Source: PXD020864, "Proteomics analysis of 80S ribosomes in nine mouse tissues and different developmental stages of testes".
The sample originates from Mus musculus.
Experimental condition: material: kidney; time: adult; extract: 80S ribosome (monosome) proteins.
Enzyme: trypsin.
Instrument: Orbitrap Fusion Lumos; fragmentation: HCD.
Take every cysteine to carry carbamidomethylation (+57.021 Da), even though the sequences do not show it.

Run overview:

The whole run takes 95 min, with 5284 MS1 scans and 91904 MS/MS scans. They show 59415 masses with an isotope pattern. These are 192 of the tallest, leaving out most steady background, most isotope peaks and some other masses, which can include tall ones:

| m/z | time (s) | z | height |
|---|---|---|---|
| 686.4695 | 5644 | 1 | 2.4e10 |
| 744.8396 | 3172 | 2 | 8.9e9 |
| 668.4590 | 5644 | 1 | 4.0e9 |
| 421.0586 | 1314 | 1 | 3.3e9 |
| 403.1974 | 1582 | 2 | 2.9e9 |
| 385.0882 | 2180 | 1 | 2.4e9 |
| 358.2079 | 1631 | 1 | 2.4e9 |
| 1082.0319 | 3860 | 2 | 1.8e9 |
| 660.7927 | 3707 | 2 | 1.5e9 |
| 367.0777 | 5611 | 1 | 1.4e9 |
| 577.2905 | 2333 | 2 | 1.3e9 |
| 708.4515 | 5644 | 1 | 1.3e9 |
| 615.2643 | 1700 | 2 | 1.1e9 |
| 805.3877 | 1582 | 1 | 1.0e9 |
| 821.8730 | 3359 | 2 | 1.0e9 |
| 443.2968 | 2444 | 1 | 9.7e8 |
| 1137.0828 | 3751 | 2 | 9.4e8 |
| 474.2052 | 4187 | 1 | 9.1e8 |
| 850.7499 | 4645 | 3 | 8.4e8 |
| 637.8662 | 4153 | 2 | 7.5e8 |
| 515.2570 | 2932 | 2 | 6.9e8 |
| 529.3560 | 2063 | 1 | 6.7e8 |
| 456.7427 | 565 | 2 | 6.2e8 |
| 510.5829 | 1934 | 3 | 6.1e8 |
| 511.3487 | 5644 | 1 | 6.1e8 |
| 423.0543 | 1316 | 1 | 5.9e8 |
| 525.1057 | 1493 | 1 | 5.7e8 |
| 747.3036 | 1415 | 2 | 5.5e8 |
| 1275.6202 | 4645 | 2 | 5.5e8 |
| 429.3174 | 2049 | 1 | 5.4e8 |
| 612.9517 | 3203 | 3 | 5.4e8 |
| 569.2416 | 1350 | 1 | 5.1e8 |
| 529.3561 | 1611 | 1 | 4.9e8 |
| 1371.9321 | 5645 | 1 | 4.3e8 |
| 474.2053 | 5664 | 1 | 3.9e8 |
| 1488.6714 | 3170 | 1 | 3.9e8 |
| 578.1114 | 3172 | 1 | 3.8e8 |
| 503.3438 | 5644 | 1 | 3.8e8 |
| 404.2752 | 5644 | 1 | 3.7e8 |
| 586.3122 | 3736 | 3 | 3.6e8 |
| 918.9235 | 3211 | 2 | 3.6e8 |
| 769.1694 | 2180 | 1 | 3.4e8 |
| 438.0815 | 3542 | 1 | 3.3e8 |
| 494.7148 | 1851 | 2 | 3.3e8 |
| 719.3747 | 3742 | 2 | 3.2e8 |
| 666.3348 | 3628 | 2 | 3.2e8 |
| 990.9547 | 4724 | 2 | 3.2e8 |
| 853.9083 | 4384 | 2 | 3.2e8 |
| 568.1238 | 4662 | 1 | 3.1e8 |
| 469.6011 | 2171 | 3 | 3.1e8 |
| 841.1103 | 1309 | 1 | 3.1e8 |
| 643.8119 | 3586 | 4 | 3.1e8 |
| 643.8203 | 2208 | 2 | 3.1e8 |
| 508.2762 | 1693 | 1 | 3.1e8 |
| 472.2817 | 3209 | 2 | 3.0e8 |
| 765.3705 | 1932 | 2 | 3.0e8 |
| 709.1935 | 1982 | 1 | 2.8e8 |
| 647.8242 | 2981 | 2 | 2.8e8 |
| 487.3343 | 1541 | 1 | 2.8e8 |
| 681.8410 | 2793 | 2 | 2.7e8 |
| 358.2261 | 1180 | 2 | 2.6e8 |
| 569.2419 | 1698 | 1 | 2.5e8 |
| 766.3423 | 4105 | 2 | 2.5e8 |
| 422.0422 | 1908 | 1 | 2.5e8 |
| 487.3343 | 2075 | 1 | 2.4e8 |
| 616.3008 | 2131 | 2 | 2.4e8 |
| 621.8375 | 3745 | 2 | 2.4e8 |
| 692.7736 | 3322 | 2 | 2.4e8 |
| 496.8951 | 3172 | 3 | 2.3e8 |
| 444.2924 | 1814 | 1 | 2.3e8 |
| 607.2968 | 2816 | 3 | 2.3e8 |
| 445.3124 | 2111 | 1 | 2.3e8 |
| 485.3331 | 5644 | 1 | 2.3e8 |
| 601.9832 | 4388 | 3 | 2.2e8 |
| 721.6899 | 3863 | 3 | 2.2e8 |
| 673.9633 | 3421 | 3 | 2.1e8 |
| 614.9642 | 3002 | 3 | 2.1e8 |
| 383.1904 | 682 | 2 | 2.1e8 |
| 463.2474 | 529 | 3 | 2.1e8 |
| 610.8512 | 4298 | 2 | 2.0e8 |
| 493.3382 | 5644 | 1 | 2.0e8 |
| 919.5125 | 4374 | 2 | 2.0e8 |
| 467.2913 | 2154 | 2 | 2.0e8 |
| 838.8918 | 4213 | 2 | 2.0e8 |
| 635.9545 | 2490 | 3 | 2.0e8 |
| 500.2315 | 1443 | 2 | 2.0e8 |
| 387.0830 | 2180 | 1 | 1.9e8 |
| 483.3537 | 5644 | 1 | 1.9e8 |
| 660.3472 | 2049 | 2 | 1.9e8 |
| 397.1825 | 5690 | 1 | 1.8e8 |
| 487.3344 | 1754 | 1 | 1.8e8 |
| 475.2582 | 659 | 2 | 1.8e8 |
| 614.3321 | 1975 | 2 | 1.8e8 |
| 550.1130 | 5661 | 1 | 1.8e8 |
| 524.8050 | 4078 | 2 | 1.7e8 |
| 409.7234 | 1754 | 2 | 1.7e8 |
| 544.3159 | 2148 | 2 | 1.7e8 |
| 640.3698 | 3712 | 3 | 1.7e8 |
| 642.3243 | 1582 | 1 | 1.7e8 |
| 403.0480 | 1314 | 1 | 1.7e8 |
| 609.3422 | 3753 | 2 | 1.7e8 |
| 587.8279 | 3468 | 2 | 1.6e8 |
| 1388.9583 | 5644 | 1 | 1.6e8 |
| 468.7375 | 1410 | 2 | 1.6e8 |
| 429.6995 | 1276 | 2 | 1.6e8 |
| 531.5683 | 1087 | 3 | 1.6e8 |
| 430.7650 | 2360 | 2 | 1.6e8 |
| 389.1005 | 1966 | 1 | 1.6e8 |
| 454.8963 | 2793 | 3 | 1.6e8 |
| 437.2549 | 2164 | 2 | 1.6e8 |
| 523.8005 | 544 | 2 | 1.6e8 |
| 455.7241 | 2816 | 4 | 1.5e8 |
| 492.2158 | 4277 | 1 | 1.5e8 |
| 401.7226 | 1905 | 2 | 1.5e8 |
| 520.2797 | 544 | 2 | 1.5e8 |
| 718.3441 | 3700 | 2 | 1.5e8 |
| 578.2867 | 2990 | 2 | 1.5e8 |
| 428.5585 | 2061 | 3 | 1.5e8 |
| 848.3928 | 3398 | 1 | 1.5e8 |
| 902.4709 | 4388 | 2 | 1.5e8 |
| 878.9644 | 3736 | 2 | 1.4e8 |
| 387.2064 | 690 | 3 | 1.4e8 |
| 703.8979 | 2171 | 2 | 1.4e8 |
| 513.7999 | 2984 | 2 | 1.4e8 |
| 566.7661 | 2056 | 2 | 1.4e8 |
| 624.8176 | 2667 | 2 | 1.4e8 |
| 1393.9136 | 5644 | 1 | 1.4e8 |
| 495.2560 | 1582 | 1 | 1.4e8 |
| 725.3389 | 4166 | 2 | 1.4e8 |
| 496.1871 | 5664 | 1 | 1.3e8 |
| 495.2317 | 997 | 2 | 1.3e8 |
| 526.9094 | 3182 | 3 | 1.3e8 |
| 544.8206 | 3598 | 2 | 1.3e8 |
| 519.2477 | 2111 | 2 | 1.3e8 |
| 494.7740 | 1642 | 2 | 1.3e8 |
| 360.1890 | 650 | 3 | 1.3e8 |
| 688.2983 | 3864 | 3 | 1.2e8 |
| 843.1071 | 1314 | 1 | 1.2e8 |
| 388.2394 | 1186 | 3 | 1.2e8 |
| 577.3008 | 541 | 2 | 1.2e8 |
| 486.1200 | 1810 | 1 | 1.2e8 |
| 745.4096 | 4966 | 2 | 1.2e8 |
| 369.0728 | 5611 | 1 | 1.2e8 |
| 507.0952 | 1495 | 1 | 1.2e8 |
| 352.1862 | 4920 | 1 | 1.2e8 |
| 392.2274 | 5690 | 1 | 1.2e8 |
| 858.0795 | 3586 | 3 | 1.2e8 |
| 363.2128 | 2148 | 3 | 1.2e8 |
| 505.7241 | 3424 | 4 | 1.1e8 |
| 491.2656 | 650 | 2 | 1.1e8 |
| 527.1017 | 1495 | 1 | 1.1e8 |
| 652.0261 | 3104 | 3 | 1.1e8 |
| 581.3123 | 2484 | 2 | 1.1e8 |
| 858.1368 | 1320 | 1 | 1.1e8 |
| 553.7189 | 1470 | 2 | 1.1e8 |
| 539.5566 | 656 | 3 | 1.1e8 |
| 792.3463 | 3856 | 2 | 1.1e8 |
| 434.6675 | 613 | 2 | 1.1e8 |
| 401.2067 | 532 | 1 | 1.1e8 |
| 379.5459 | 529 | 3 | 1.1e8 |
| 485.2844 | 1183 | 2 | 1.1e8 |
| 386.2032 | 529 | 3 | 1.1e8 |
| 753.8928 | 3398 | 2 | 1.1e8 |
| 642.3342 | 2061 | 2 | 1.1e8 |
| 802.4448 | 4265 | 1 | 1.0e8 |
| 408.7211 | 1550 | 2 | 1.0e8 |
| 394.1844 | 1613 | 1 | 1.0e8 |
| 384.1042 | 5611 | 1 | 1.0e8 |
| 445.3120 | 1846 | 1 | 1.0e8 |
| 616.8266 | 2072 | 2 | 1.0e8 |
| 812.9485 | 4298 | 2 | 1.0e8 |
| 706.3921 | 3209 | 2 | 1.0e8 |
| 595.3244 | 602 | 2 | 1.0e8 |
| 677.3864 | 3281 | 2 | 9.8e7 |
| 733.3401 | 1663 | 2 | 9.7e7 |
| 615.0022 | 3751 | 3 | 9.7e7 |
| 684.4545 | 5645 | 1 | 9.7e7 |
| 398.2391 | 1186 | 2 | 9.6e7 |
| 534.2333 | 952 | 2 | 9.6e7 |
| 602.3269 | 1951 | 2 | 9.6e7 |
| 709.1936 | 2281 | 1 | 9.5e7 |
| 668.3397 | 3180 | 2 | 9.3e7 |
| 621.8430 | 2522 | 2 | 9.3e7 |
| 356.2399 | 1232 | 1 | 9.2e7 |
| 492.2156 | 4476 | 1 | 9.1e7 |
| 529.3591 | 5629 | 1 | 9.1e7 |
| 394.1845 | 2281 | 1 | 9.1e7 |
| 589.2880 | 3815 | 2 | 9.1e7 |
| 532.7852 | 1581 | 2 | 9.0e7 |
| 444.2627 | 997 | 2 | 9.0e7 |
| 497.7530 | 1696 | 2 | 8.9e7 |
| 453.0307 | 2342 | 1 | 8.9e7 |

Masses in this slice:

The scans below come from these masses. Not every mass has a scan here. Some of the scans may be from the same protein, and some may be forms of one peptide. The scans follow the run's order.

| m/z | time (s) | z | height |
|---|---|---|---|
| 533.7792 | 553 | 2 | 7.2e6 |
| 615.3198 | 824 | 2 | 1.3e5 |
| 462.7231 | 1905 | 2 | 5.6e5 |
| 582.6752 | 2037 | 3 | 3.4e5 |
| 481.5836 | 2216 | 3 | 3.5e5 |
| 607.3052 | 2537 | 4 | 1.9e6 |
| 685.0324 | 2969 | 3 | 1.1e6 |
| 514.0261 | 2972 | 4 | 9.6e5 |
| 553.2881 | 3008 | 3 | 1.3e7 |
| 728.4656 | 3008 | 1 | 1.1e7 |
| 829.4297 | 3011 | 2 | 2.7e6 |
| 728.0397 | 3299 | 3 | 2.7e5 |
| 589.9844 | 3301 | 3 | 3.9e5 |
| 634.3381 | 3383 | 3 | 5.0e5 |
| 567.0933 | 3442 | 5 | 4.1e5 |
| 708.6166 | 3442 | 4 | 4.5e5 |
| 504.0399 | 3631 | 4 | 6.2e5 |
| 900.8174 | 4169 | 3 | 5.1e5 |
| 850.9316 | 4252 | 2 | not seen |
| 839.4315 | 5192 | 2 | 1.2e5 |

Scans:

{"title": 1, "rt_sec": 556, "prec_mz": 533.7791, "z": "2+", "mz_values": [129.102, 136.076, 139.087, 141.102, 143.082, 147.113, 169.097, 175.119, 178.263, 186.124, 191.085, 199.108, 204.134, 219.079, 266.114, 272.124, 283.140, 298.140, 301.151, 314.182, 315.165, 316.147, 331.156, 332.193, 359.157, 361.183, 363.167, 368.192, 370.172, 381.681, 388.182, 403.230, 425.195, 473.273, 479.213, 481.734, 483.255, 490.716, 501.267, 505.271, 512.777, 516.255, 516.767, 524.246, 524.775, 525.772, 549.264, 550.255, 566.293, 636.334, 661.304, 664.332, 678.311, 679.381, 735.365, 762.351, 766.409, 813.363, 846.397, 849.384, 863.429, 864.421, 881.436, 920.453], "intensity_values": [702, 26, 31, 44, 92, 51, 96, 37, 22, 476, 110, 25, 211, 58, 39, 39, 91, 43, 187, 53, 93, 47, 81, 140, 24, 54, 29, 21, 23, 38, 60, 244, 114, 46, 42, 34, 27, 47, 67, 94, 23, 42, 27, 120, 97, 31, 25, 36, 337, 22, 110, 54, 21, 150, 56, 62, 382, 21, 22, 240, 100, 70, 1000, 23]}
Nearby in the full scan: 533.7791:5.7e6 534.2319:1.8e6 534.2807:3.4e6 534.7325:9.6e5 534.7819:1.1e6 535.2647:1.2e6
Hits:
1) GKDSLYAQGK - 0.99
From: Large ribosomal subunit protein eL42 (Rpl36a, P83882)
Labelled peaks: 881.44 -> y8, 129.10 -> y1-H2O, 186.12 -> b2, 766.41 -> y7, 566.29 -> y5, 403.23 -> y4, 204.13 -> y2, 301.15 -> b3, 679.38 -> y6, 332.19 -> y3, 863.43 -> b8, 524.78 -> precursor-H2O++, 169.10 -> b2-NH3, 505.27 -> y9++, 315.17 -> y3-NH3, 283.14 -> b3-H2O, 501.27 -> b5, 388.18 -> b4, 735.37 -> b7, 664.33 -> b6, 314.18 -> y3-H2O, 147.11 -> y1, 473.27 -> a5, 479.21 -> int. DSLY, 363.17 -> int. YAQ, 483.26 -> b5-H2O, 136.08 -> immonium Y, 549.26 -> y5-NH3, 370.17 -> b4-H2O, 920.45 -> b9, 636.33 -> a6, 846.40 -> b8-NH3, 368.19 -> b7++
Probably co-isolated: SMSTHYGER, 2+, precursor 534.23. Ions: 175.12 -> y1, 219.08 -> b2, 361.18 -> y3, 524.25 -> y4, 661.30 -> y5, 762.35 -> y6, 849.38 -> y7

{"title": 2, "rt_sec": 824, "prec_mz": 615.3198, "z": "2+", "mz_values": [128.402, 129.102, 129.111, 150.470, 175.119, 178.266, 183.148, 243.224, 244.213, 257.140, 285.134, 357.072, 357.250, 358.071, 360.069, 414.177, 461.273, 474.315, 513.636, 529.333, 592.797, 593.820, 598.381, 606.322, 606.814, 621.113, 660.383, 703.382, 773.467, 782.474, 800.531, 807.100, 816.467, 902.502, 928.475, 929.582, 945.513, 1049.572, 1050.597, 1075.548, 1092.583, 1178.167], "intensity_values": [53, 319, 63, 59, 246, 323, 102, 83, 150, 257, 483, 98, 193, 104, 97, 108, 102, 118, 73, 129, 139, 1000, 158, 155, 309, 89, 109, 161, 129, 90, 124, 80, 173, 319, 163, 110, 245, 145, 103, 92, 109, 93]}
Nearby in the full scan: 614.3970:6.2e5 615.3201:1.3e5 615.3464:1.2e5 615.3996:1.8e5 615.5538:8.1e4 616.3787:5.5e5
Hits:
1) HFELGGDKK[+43.0058]R - 0.45
2) HFELGGDK[+43.0058]KR - 0.45
Localization is not certain.
From: Large ribosomal subunit protein eL42 (Rpl36a, P83882)
Labelled peaks (best match): 285.13 -> b2, 606.81 -> precursor-NH3++, 257.14 -> a2, 175.12 -> y1, 945.51 -> y8, 816.47 -> y7, 928.48 -> y8-NH3, 703.38 -> y6, 606.32 -> precursor-H2O++, 474.32 -> y3, 1092.58 -> y9, 414.18 -> b3, 1075.55 -> y9-NH3

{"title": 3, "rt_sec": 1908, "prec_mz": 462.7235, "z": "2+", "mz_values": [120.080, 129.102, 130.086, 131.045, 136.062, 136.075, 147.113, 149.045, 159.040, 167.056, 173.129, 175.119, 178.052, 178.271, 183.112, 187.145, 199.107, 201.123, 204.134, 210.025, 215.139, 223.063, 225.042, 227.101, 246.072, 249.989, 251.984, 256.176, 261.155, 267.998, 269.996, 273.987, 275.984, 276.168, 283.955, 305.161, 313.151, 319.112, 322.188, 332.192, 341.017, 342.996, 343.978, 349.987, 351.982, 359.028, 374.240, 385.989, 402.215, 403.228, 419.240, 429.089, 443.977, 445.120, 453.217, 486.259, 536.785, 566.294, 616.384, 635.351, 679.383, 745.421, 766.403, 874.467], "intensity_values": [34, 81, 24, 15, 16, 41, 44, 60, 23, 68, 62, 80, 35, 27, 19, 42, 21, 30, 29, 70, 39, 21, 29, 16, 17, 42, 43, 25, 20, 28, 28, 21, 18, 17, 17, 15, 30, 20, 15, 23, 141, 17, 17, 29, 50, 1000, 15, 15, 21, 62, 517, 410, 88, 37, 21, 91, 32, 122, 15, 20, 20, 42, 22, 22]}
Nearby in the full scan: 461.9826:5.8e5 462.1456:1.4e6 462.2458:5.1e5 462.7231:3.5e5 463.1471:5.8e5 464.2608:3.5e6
Hits:
1) [+43.0058]-DSLYAQGK - 0.40
2) none of these - 0.60
From: Large ribosomal subunit protein eL42 (Rpl36a, P83882), if the peptide is right
Labelled peaks: 566.29 -> y5, 129.10 -> y1-H2O, 403.23 -> y4, 147.11 -> y1, 136.08 -> immonium Y, 204.13 -> y2, 130.09 -> y1-NH3, 332.19 -> y3, 159.04 -> b1, 766.40 -> y7, 679.38 -> y6, 246.07 -> b2, 131.05 -> a1

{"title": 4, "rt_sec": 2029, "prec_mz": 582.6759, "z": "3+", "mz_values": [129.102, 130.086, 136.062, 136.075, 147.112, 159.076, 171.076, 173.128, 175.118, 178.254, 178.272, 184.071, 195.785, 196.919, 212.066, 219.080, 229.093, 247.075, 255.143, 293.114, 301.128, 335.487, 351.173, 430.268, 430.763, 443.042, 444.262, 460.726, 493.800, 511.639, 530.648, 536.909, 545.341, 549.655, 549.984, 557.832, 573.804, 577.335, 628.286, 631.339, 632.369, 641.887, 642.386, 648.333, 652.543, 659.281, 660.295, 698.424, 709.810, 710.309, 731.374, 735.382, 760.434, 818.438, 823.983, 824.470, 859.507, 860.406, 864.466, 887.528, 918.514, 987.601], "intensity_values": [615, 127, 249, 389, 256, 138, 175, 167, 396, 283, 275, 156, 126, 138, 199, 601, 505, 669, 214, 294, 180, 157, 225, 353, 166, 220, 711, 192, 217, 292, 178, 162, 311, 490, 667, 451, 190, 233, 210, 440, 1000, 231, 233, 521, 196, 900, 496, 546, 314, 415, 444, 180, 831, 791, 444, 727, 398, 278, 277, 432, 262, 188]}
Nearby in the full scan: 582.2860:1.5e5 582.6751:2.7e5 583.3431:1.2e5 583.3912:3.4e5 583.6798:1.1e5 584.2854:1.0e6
Hits:
1) VGGHLRPGIVQSGSIIR - 0.99
From: a variant or close relative of Basement membrane-specific heparan sulfate proteoglycan core protein (Hspg2, Q05793)
Labelled peaks: 632.37 -> y6, 760.43 -> y7, 444.26 -> b9++, 129.10 -> a2, 698.42 -> y13++, 549.66 -> y16+++, 557.83 -> b11++, 823.98 -> y16++, 887.53 -> b9, 859.51 -> y8, 175.12 -> y1, 545.34 -> y5, 511.64 -> y14+++, 642.39 -> y12++ iso1, 641.89 -> y12++, 351.17 -> b4, 493.80 -> b10++, 530.65 -> y15+++

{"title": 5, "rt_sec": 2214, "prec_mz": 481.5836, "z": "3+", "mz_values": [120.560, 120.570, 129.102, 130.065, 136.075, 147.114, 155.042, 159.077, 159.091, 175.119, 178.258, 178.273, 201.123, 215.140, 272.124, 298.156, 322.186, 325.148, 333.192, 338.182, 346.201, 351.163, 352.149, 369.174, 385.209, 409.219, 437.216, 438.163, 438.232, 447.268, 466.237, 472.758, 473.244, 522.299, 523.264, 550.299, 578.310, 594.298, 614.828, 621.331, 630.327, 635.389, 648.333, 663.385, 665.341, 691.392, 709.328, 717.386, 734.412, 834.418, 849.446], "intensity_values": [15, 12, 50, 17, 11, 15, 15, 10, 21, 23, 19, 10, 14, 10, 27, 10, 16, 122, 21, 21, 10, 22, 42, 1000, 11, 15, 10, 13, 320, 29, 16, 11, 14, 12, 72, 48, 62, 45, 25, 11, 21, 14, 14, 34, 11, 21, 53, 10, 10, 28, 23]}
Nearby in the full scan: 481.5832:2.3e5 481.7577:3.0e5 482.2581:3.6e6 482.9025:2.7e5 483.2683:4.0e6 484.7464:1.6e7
Hits:
1) IAHVELADAGQYR - 0.99
From: Basement membrane-specific heparan sulfate proteoglycan core protein (Hspg2, Q05793)
Labelled peaks: 523.26 -> y4, 709.33 -> y6, 550.30 -> b5, 594.30 -> y5, 663.39 -> b6, 849.45 -> b8, 175.12 -> y1, 338.18 -> y2, 322.19 -> b3, 466.24 -> y3, 635.39 -> a6, 665.34 -> y12++, 136.08 -> immonium Y, 734.41 -> b7

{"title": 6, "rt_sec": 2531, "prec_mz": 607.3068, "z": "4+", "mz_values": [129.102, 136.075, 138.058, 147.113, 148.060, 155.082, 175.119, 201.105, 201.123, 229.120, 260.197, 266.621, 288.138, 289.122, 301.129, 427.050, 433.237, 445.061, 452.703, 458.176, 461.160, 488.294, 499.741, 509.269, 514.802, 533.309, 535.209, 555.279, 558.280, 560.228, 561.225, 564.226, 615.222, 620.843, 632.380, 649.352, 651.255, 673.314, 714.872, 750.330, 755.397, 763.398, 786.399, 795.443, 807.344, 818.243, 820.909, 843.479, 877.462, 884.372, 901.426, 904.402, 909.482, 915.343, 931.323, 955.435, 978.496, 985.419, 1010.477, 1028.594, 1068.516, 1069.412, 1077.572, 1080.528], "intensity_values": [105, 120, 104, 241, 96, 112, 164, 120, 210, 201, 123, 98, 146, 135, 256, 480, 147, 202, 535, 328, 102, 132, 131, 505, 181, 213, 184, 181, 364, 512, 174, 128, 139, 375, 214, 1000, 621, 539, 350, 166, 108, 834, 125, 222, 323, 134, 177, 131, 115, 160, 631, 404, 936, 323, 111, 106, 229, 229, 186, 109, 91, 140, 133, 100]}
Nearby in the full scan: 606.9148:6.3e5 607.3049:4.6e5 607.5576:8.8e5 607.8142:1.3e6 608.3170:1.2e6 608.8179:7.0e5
Hits:
1) HYCVILDPMGPDGKNQLGQKR - 0.99
From: Major vault protein (Mvp, Q9EQK5)
Labelled peaks: 649.35 -> y12++, 763.40 -> y14++, 901.43 -> b7, 673.31 -> b5, 560.23 -> b4, 509.27 -> y14+++, 620.84 -> y11++, 714.87 -> y13++, 301.13 -> b2, 201.12 -> int. LD-CO, 229.12 -> int. LD, 514.80 -> y9++, 820.91 -> y15++, 175.12 -> y1, 433.24 -> y12+++, 488.29 -> y4, 499.74 -> b8++, 843.48 -> y7, 786.40 -> b6, 136.08 -> immonium Y, 877.46 -> y16++, 155.08 -> int. GP, 1028.59 -> y9, 461.16 -> b3

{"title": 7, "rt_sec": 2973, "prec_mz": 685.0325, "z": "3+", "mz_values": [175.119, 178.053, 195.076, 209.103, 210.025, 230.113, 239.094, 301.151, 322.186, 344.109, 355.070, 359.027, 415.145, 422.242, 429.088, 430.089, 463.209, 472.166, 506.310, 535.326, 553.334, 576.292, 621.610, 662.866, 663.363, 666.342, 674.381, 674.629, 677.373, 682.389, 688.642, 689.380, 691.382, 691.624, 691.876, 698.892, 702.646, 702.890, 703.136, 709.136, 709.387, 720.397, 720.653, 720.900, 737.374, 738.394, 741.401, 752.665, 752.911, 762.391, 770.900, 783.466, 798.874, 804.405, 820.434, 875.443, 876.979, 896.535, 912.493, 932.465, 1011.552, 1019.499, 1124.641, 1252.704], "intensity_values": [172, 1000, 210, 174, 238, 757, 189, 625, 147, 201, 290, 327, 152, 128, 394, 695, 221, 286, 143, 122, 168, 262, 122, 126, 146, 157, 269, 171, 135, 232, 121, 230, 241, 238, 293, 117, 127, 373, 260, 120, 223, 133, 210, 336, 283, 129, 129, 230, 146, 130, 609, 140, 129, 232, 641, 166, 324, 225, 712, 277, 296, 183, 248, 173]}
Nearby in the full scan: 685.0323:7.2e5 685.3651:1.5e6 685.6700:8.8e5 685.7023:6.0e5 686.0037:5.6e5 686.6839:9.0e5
Hits:
1) TQAIVCQQLDLTHLKER - 0.99
From: ATP-binding cassette sub-family E member 1 (Abce1, P61222)
Labelled peaks: 230.11 -> b2, 912.49 -> y15++, 820.43 -> y13++, 301.15 -> b3, 770.90 -> y12++, 876.98 -> y14++, 1011.55 -> y8, 1124.64 -> y9, 896.54 -> y7, 1252.70 -> y10, 175.12 -> y1, 762.39 -> y12-NH3++
Probably co-isolated: AHILACAPSNSGADLLCQR, 3+, precursor 685.34. Ions: 209.10 -> b2, 322.19 -> b3, 463.21 -> y3, 506.31 -> b5, 576.29 -> y4, 666.34 -> b6, 689.38 -> y5, 737.37 -> b7, 804.41 -> y6, 875.44 -> y7, 932.47 -> y8, 1019.50 -> y9

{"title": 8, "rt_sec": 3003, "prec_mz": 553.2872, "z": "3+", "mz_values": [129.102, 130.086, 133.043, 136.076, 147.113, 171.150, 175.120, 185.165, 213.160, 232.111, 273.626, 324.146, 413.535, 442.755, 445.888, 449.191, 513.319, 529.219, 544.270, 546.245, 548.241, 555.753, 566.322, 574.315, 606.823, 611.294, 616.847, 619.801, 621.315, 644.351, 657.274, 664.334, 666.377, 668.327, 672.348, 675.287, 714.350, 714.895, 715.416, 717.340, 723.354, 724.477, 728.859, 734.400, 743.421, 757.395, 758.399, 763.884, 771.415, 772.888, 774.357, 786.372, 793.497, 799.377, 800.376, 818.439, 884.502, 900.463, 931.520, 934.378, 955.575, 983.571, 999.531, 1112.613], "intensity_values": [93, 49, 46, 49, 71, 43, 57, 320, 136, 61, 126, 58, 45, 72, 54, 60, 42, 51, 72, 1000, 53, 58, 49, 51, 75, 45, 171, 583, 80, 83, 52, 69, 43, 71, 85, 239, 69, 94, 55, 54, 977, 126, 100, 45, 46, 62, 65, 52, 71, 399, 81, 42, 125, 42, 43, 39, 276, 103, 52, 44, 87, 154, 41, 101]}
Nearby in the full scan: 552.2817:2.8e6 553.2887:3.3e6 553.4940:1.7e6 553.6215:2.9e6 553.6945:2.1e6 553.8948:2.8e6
Hits:
1) IVLRLECVEPNCR - 0.99
From: Large ribosomal subunit protein eL42 (Rpl36a, P83882)
Labelled peaks: 546.25 -> y4, 723.35 -> y11++, 772.89 -> y12++, 185.17 -> a2, 884.50 -> b7, 675.29 -> y5, 983.57 -> b8, 213.16 -> b2, 273.63 -> y4++, 724.48 -> b6, 1112.61 -> b9, 955.58 -> a8, 774.36 -> y6, 442.76 -> b7++, 714.35 -> y11-H2O++, 449.19 -> y3, 175.12 -> y1, 657.27 -> y5-H2O, 763.88 -> y12-H2O++, 529.22 -> y4-NH3, 133.04 -> immonium C(cam), 934.38 -> y7

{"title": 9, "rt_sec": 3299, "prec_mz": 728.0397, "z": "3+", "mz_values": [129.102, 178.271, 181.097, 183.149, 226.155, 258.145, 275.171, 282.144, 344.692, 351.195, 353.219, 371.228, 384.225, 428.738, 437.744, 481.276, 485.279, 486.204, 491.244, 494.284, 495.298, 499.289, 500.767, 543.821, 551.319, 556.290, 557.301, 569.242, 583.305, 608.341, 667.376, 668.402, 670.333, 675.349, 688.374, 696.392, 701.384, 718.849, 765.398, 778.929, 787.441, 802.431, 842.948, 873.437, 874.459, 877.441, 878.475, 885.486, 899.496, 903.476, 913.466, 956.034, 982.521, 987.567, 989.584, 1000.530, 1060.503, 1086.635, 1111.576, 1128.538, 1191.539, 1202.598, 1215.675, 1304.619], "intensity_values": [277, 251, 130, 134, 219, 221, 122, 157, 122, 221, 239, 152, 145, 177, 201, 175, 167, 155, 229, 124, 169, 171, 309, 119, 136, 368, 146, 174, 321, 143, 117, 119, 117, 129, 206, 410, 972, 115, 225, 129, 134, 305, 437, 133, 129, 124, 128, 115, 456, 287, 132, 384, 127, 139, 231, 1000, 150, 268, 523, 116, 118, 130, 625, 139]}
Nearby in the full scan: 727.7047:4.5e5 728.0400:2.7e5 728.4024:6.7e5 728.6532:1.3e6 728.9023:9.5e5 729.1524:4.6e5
Hits:
1) ITFRPDSADGMLLYNGQKR - 0.60
2) none of these - 0.40
From: Basement membrane-specific heparan sulfate proteoglycan core protein (Hspg2, Q05793), if the peptide is right
Labelled peaks: 765.40 -> y6, 1060.50 -> b10, 1304.62 -> b12, 878.48 -> y7, 1191.54 -> b11
Probably co-isolated: KPLPDHVSIVEPKDEILPTTPISEQK, 4+, precursor 728.40. Ions: 226.16 -> b2, 275.17 -> y2, 491.24 -> y4, 551.32 -> b5, 688.37 -> b6, 787.44 -> b7, 802.43 -> y7, 903.48 -> y8, 1000.53 -> y9

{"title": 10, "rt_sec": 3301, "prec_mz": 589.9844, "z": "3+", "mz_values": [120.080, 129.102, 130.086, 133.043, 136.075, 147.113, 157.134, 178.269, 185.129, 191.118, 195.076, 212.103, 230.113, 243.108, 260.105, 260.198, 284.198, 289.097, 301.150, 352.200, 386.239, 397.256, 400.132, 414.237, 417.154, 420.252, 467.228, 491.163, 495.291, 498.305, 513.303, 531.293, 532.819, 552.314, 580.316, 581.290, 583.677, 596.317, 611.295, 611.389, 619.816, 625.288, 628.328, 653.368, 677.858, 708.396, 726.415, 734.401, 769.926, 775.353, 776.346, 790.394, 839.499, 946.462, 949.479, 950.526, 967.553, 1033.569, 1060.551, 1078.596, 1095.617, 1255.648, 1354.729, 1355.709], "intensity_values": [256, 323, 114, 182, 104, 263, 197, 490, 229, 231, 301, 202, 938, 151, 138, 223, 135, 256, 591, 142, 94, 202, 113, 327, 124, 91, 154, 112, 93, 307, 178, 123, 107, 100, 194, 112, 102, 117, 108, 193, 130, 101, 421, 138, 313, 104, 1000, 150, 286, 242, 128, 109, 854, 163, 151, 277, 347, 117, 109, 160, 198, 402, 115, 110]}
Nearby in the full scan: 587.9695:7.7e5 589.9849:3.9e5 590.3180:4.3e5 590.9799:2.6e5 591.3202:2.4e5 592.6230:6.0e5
Against scan 7, the neutral mass is about 285.14 Da lighter. Shared peaks include scan 7's b2 and b3. Shifted by that mass, divided by the ion's charge: that scan's y7 to 611.39 (y5 here), y8 to 726.42 (y6 here), y9 to 839.50 (y7 here), y10 to 967.55 (y8 here), y12++ to 628.33 (y10++ here).
Hits:
1) TQAIVCQQLDLTHLK - 0.99
From: ATP-binding cassette sub-family E member 1 (Abce1, P61222)
Labelled peaks: 726.42 -> y6, 230.11 -> b2, 839.50 -> y7, 301.15 -> b3, 628.33 -> y10++, 1255.65 -> y10, 967.55 -> y8, 414.24 -> b4, 129.10 -> y1-H2O, 677.86 -> y11++, 498.31 -> y4, 769.93 -> y13++, 950.53 -> y8-NH3, 147.11 -> y1, 289.10 -> int. CQ, 185.13 -> int. AI, 260.20 -> y2, 212.10 -> b2-H2O, 397.26 -> y3, 1095.62 -> y9, 157.13 -> int. AI-CO, 611.39 -> y5, 133.04 -> immonium C(cam), 513.30 -> b5, 1078.60 -> y9-NH3, 467.23 -> int. DLTH, 734.40 -> y12++, 352.20 -> int. LTH, 260.11 -> int. VC, 284.20 -> int. AIV, 619.82 -> y10-NH3++, 417.15 -> int. CQQ, 1354.73 -> y11, 130.09 -> y1-NH3, 708.40 -> y6-H2O, 386.24 -> a4, 495.29 -> b5-H2O, 420.25 -> y7++

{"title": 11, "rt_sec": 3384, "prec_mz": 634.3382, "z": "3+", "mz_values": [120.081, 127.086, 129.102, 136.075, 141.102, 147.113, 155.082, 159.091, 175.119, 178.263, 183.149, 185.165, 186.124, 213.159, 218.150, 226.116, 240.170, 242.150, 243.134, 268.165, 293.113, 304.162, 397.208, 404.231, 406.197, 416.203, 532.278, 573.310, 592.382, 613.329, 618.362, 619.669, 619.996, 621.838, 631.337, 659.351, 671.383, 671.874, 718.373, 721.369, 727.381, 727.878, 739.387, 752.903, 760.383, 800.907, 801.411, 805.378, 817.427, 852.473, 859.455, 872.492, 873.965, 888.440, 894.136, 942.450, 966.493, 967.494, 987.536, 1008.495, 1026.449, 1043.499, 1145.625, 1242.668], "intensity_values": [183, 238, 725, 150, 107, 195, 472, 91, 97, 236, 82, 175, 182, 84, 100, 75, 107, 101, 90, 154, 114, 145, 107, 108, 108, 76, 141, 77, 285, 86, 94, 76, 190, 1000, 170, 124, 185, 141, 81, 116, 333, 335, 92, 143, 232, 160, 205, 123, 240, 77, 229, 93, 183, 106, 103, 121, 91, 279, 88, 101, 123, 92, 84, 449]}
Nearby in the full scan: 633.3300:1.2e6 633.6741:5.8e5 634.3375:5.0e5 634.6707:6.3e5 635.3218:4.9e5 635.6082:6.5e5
Hits:
1) GPLEYVPSAKVEVVEER - 0.99
From: Major vault protein (Mvp, Q9EQK5)
Labelled peaks: 621.84 -> y11++, 155.08 -> b2, 1242.67 -> y11, 817.43 -> y14++, 127.09 -> a2, 760.38 -> y6, 859.46 -> y7, 873.97 -> y15++, 631.34 -> y5, 268.17 -> b3, 136.08 -> immonium Y, 304.16 -> y2, 752.90 -> y13++, 532.28 -> y4, 293.11 -> int. EY, 406.20 -> int. LEY, 240.17 -> a3, 397.21 -> b4, 175.12 -> y1, 243.13 -> int. LE, 987.54 -> y8, 613.33 -> y5-H2O, 1145.63 -> y10, 573.31 -> y10++

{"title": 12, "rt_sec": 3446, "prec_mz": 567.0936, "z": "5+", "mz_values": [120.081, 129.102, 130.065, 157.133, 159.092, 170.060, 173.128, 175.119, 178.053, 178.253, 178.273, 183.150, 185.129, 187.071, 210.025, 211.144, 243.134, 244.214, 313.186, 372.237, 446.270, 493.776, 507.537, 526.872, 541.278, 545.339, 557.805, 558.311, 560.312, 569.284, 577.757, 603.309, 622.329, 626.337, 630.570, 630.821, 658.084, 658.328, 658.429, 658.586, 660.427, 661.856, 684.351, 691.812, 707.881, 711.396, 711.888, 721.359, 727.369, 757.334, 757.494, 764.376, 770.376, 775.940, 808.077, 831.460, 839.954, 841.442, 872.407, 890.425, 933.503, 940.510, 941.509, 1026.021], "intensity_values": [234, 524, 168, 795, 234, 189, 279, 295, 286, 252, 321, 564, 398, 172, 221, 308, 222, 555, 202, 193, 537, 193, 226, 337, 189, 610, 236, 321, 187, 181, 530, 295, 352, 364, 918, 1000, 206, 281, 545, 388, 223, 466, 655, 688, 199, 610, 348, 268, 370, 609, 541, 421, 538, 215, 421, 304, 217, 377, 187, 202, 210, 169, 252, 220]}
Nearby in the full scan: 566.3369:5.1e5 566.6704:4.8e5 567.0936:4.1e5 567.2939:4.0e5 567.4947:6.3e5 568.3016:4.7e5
Hits:
1) ALQPLEEGEGEEKVAHQAGDRWLIR - 0.99
From: Major vault protein (Mvp, Q9EQK5)
Labelled peaks: 157.13 -> a2, 684.35 -> y18+++, 711.40 -> y12++, 770.38 -> y20+++, 661.86 -> y11++, 764.38 -> b7-NH3, 808.08 -> y21+++, 185.13 -> b2, 727.37 -> y19+++, 626.34 -> y10++, 622.33 -> y16+++, 558.31 -> y9++ iso1, 175.12 -> y1, 557.81 -> y9++, 159.09 -> immonium W, 1026.02 -> y18++, 839.95 -> y14++, 313.19 -> b3, 493.78 -> y8++, 372.24 -> y5++, 560.31 -> y14+++

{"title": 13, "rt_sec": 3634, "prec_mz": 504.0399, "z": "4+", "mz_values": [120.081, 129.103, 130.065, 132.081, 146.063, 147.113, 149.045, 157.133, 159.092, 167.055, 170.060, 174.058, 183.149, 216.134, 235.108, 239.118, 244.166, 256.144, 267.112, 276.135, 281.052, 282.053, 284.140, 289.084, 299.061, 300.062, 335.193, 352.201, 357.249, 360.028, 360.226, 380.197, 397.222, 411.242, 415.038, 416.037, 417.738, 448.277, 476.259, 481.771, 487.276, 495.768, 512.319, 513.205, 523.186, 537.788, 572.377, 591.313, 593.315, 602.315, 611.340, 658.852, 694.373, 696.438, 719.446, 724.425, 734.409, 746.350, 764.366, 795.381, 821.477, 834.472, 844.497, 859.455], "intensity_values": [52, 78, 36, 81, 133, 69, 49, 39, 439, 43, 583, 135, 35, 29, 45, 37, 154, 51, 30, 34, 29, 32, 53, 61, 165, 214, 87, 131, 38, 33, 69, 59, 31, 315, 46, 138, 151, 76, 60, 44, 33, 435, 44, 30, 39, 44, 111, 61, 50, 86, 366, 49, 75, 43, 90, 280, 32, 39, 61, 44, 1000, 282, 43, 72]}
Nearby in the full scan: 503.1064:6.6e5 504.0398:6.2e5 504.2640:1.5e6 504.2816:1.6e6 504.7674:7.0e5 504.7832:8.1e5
Hits:
1) LKAQALAIETEAELERVK with an M+1 precursor - 0.90
From: Major vault protein (Mvp, Q9EQK5)
Labelled peaks: 611.34 -> b12-H2O++, 602.32 -> y10++, 129.10 -> y1-H2O, 694.37 -> y12++, 147.11 -> y1, 593.32 -> y10-H2O++, 658.85 -> y11++, 512.32 -> b5, 537.79 -> y9++, 696.44 -> b7, 844.50 -> y7, 487.28 -> y8++

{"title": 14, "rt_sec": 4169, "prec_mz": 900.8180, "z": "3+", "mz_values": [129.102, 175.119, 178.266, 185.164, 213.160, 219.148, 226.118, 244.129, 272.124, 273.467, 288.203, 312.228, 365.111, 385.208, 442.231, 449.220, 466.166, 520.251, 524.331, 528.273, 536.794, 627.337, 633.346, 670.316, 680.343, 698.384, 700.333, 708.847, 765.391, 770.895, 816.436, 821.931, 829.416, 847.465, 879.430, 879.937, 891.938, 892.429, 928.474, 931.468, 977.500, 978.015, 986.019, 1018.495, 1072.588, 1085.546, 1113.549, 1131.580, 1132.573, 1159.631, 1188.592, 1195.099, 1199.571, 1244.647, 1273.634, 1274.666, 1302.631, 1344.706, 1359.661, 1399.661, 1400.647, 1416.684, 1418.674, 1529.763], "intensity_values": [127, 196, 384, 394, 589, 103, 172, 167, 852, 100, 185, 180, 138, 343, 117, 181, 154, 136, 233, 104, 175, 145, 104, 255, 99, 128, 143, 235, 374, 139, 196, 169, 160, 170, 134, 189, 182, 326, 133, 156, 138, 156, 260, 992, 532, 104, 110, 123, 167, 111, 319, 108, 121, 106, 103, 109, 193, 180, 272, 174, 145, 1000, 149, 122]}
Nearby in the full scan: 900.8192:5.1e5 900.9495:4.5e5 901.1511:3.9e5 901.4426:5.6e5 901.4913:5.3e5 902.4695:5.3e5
Hits:
1) VIVFDGVPSKNTVANSPQTLLAGMNK - 0.90
From: ATP-binding cassette sub-family E member 1 (Abce1, P61222)
Labelled peaks: 272.12 -> int. DGV, 213.16 -> b2, 1072.59 -> y10, 185.16 -> a2, 986.02 -> y19++, 449.22 -> y4, 1344.71 -> y13, 312.23 -> b3, 536.79 -> y10++, 847.47 -> y8, 244.13 -> y2-NH3, 978.02 -> b19++, 977.50 -> y19-NH3++, 520.25 -> y5, 928.47 -> y18-H2O++, 129.10 -> y1-H2O, 1159.63 -> y11, 1195.10 -> y23++, 1244.65 -> y24++, 528.27 -> y10-NH3++, 633.35 -> y6, 1273.63 -> y12

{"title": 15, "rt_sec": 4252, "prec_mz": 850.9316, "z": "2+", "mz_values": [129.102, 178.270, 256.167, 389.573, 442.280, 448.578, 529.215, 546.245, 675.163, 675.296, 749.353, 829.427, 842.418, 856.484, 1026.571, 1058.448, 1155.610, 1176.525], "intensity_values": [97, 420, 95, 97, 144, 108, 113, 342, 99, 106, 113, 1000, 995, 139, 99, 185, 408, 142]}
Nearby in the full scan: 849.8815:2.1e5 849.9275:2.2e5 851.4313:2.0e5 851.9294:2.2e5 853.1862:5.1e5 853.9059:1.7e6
Hits:
1) [+43.0058]-IVLRLECVEPNCR - 0.35
2) none of these - 0.65
From: Large ribosomal subunit protein eL42 (Rpl36a, P83882), if the peptide is right
Labelled peaks: 842.42 -> precursor-NH3++, 1155.61 -> b9, 546.25 -> y4, 1176.53 -> y9, 529.22 -> y4-NH3, 675.30 -> y5, 1026.57 -> b8, 129.10 -> a1, 256.17 -> b2

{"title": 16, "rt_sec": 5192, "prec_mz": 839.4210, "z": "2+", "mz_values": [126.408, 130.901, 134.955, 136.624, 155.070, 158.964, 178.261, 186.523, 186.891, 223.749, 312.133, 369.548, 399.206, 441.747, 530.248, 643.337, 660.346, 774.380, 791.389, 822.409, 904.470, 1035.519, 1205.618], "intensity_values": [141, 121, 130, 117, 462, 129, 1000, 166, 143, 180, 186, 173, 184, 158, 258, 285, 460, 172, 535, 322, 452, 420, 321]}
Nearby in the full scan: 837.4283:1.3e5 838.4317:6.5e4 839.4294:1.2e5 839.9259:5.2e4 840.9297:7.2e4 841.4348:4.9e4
Hits:
1) MLPMGLMIMPGMISR - 0.90
From: Sodium/mannose cotransporter SLC5A10 (Slc5a10, Q5SWY8)
Labelled peaks: 791.39 -> y7, 660.35 -> y6, 904.47 -> y8, 1035.52 -> y9, 1205.62 -> y11, 643.34 -> b6, 530.25 -> b5, 399.21 -> int. LPMG, 774.38 -> b7

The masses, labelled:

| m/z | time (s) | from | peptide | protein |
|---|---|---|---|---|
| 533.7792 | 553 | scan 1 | GKDSLYAQGK | Rpl36a |
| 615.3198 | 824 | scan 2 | HFELGGDKK[+43.0058]R (site uncertain) | Rpl36a |
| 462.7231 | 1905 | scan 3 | [+43.0058]-DSLYAQGK (only a guess) | Rpl36a, if the peptide is right |
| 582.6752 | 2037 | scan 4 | VGGHLRPGIVQSGSIIR | a variant or close relative of Hspg2 |
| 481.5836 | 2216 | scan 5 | IAHVELADAGQYR | Hspg2 |
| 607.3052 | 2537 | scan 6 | HYCVILDPMGPDGKNQLGQKR | Mvp |
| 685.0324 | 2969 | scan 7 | TQAIVCQQLDLTHLKER | Abce1 |
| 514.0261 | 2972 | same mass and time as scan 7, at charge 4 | TQAIVCQQLDLTHLKER | Abce1 |
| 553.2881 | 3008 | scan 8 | IVLRLECVEPNCR | Rpl36a |
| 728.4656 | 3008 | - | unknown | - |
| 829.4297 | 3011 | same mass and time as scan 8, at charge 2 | IVLRLECVEPNCR | Rpl36a |
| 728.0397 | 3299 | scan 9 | ITFRPDSADGMLLYNGQKR (uncertain) | Hspg2, if the peptide is right |
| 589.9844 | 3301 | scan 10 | TQAIVCQQLDLTHLK | Abce1 |
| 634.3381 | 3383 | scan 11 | GPLEYVPSAKVEVVEER | Mvp |
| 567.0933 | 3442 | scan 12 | ALQPLEEGEGEEKVAHQAGDRWLIR | Mvp |
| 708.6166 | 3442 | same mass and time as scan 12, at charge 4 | ALQPLEEGEGEEKVAHQAGDRWLIR | Mvp |
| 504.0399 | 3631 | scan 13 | LKAQALAIETEAELERVK with an M+1 precursor | Mvp |
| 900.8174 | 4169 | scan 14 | VIVFDGVPSKNTVANSPQTLLAGMNK | Abce1 |
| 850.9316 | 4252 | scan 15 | [+43.0058]-IVLRLECVEPNCR (only a guess) | Rpl36a, if the peptide is right |
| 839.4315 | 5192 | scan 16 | MLPMGLMIMPGMISR | Slc5a10 |

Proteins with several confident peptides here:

- Scans 1, 2 and 8: 3 peptides of Large ribosomal subunit protein eL42 (Rpl36a, P83882). These scans cover residues 29-38, 66-78 and 90-99 of its 106 residues. Scans 3 and 15 may belong here too.
- Scans 4 and 5: 2 peptides of Basement membrane-specific heparan sulfate proteoglycan core protein (Hspg2, Q05793) or of its close relatives. Scan 9 may belong here too.
- Scans 6, 11, 12 and 13: 4 peptides of Major vault protein (Mvp, Q9EQK5). These scans cover residues 280-300, 336-377 and 746-763 of its 861 residues.
- Scans 7, 10 and 14: 3 peptides of ATP-binding cassette sub-family E member 1 (Abce1, P61222). These scans cover residues 196-212 and 532-557 of its 599 residues.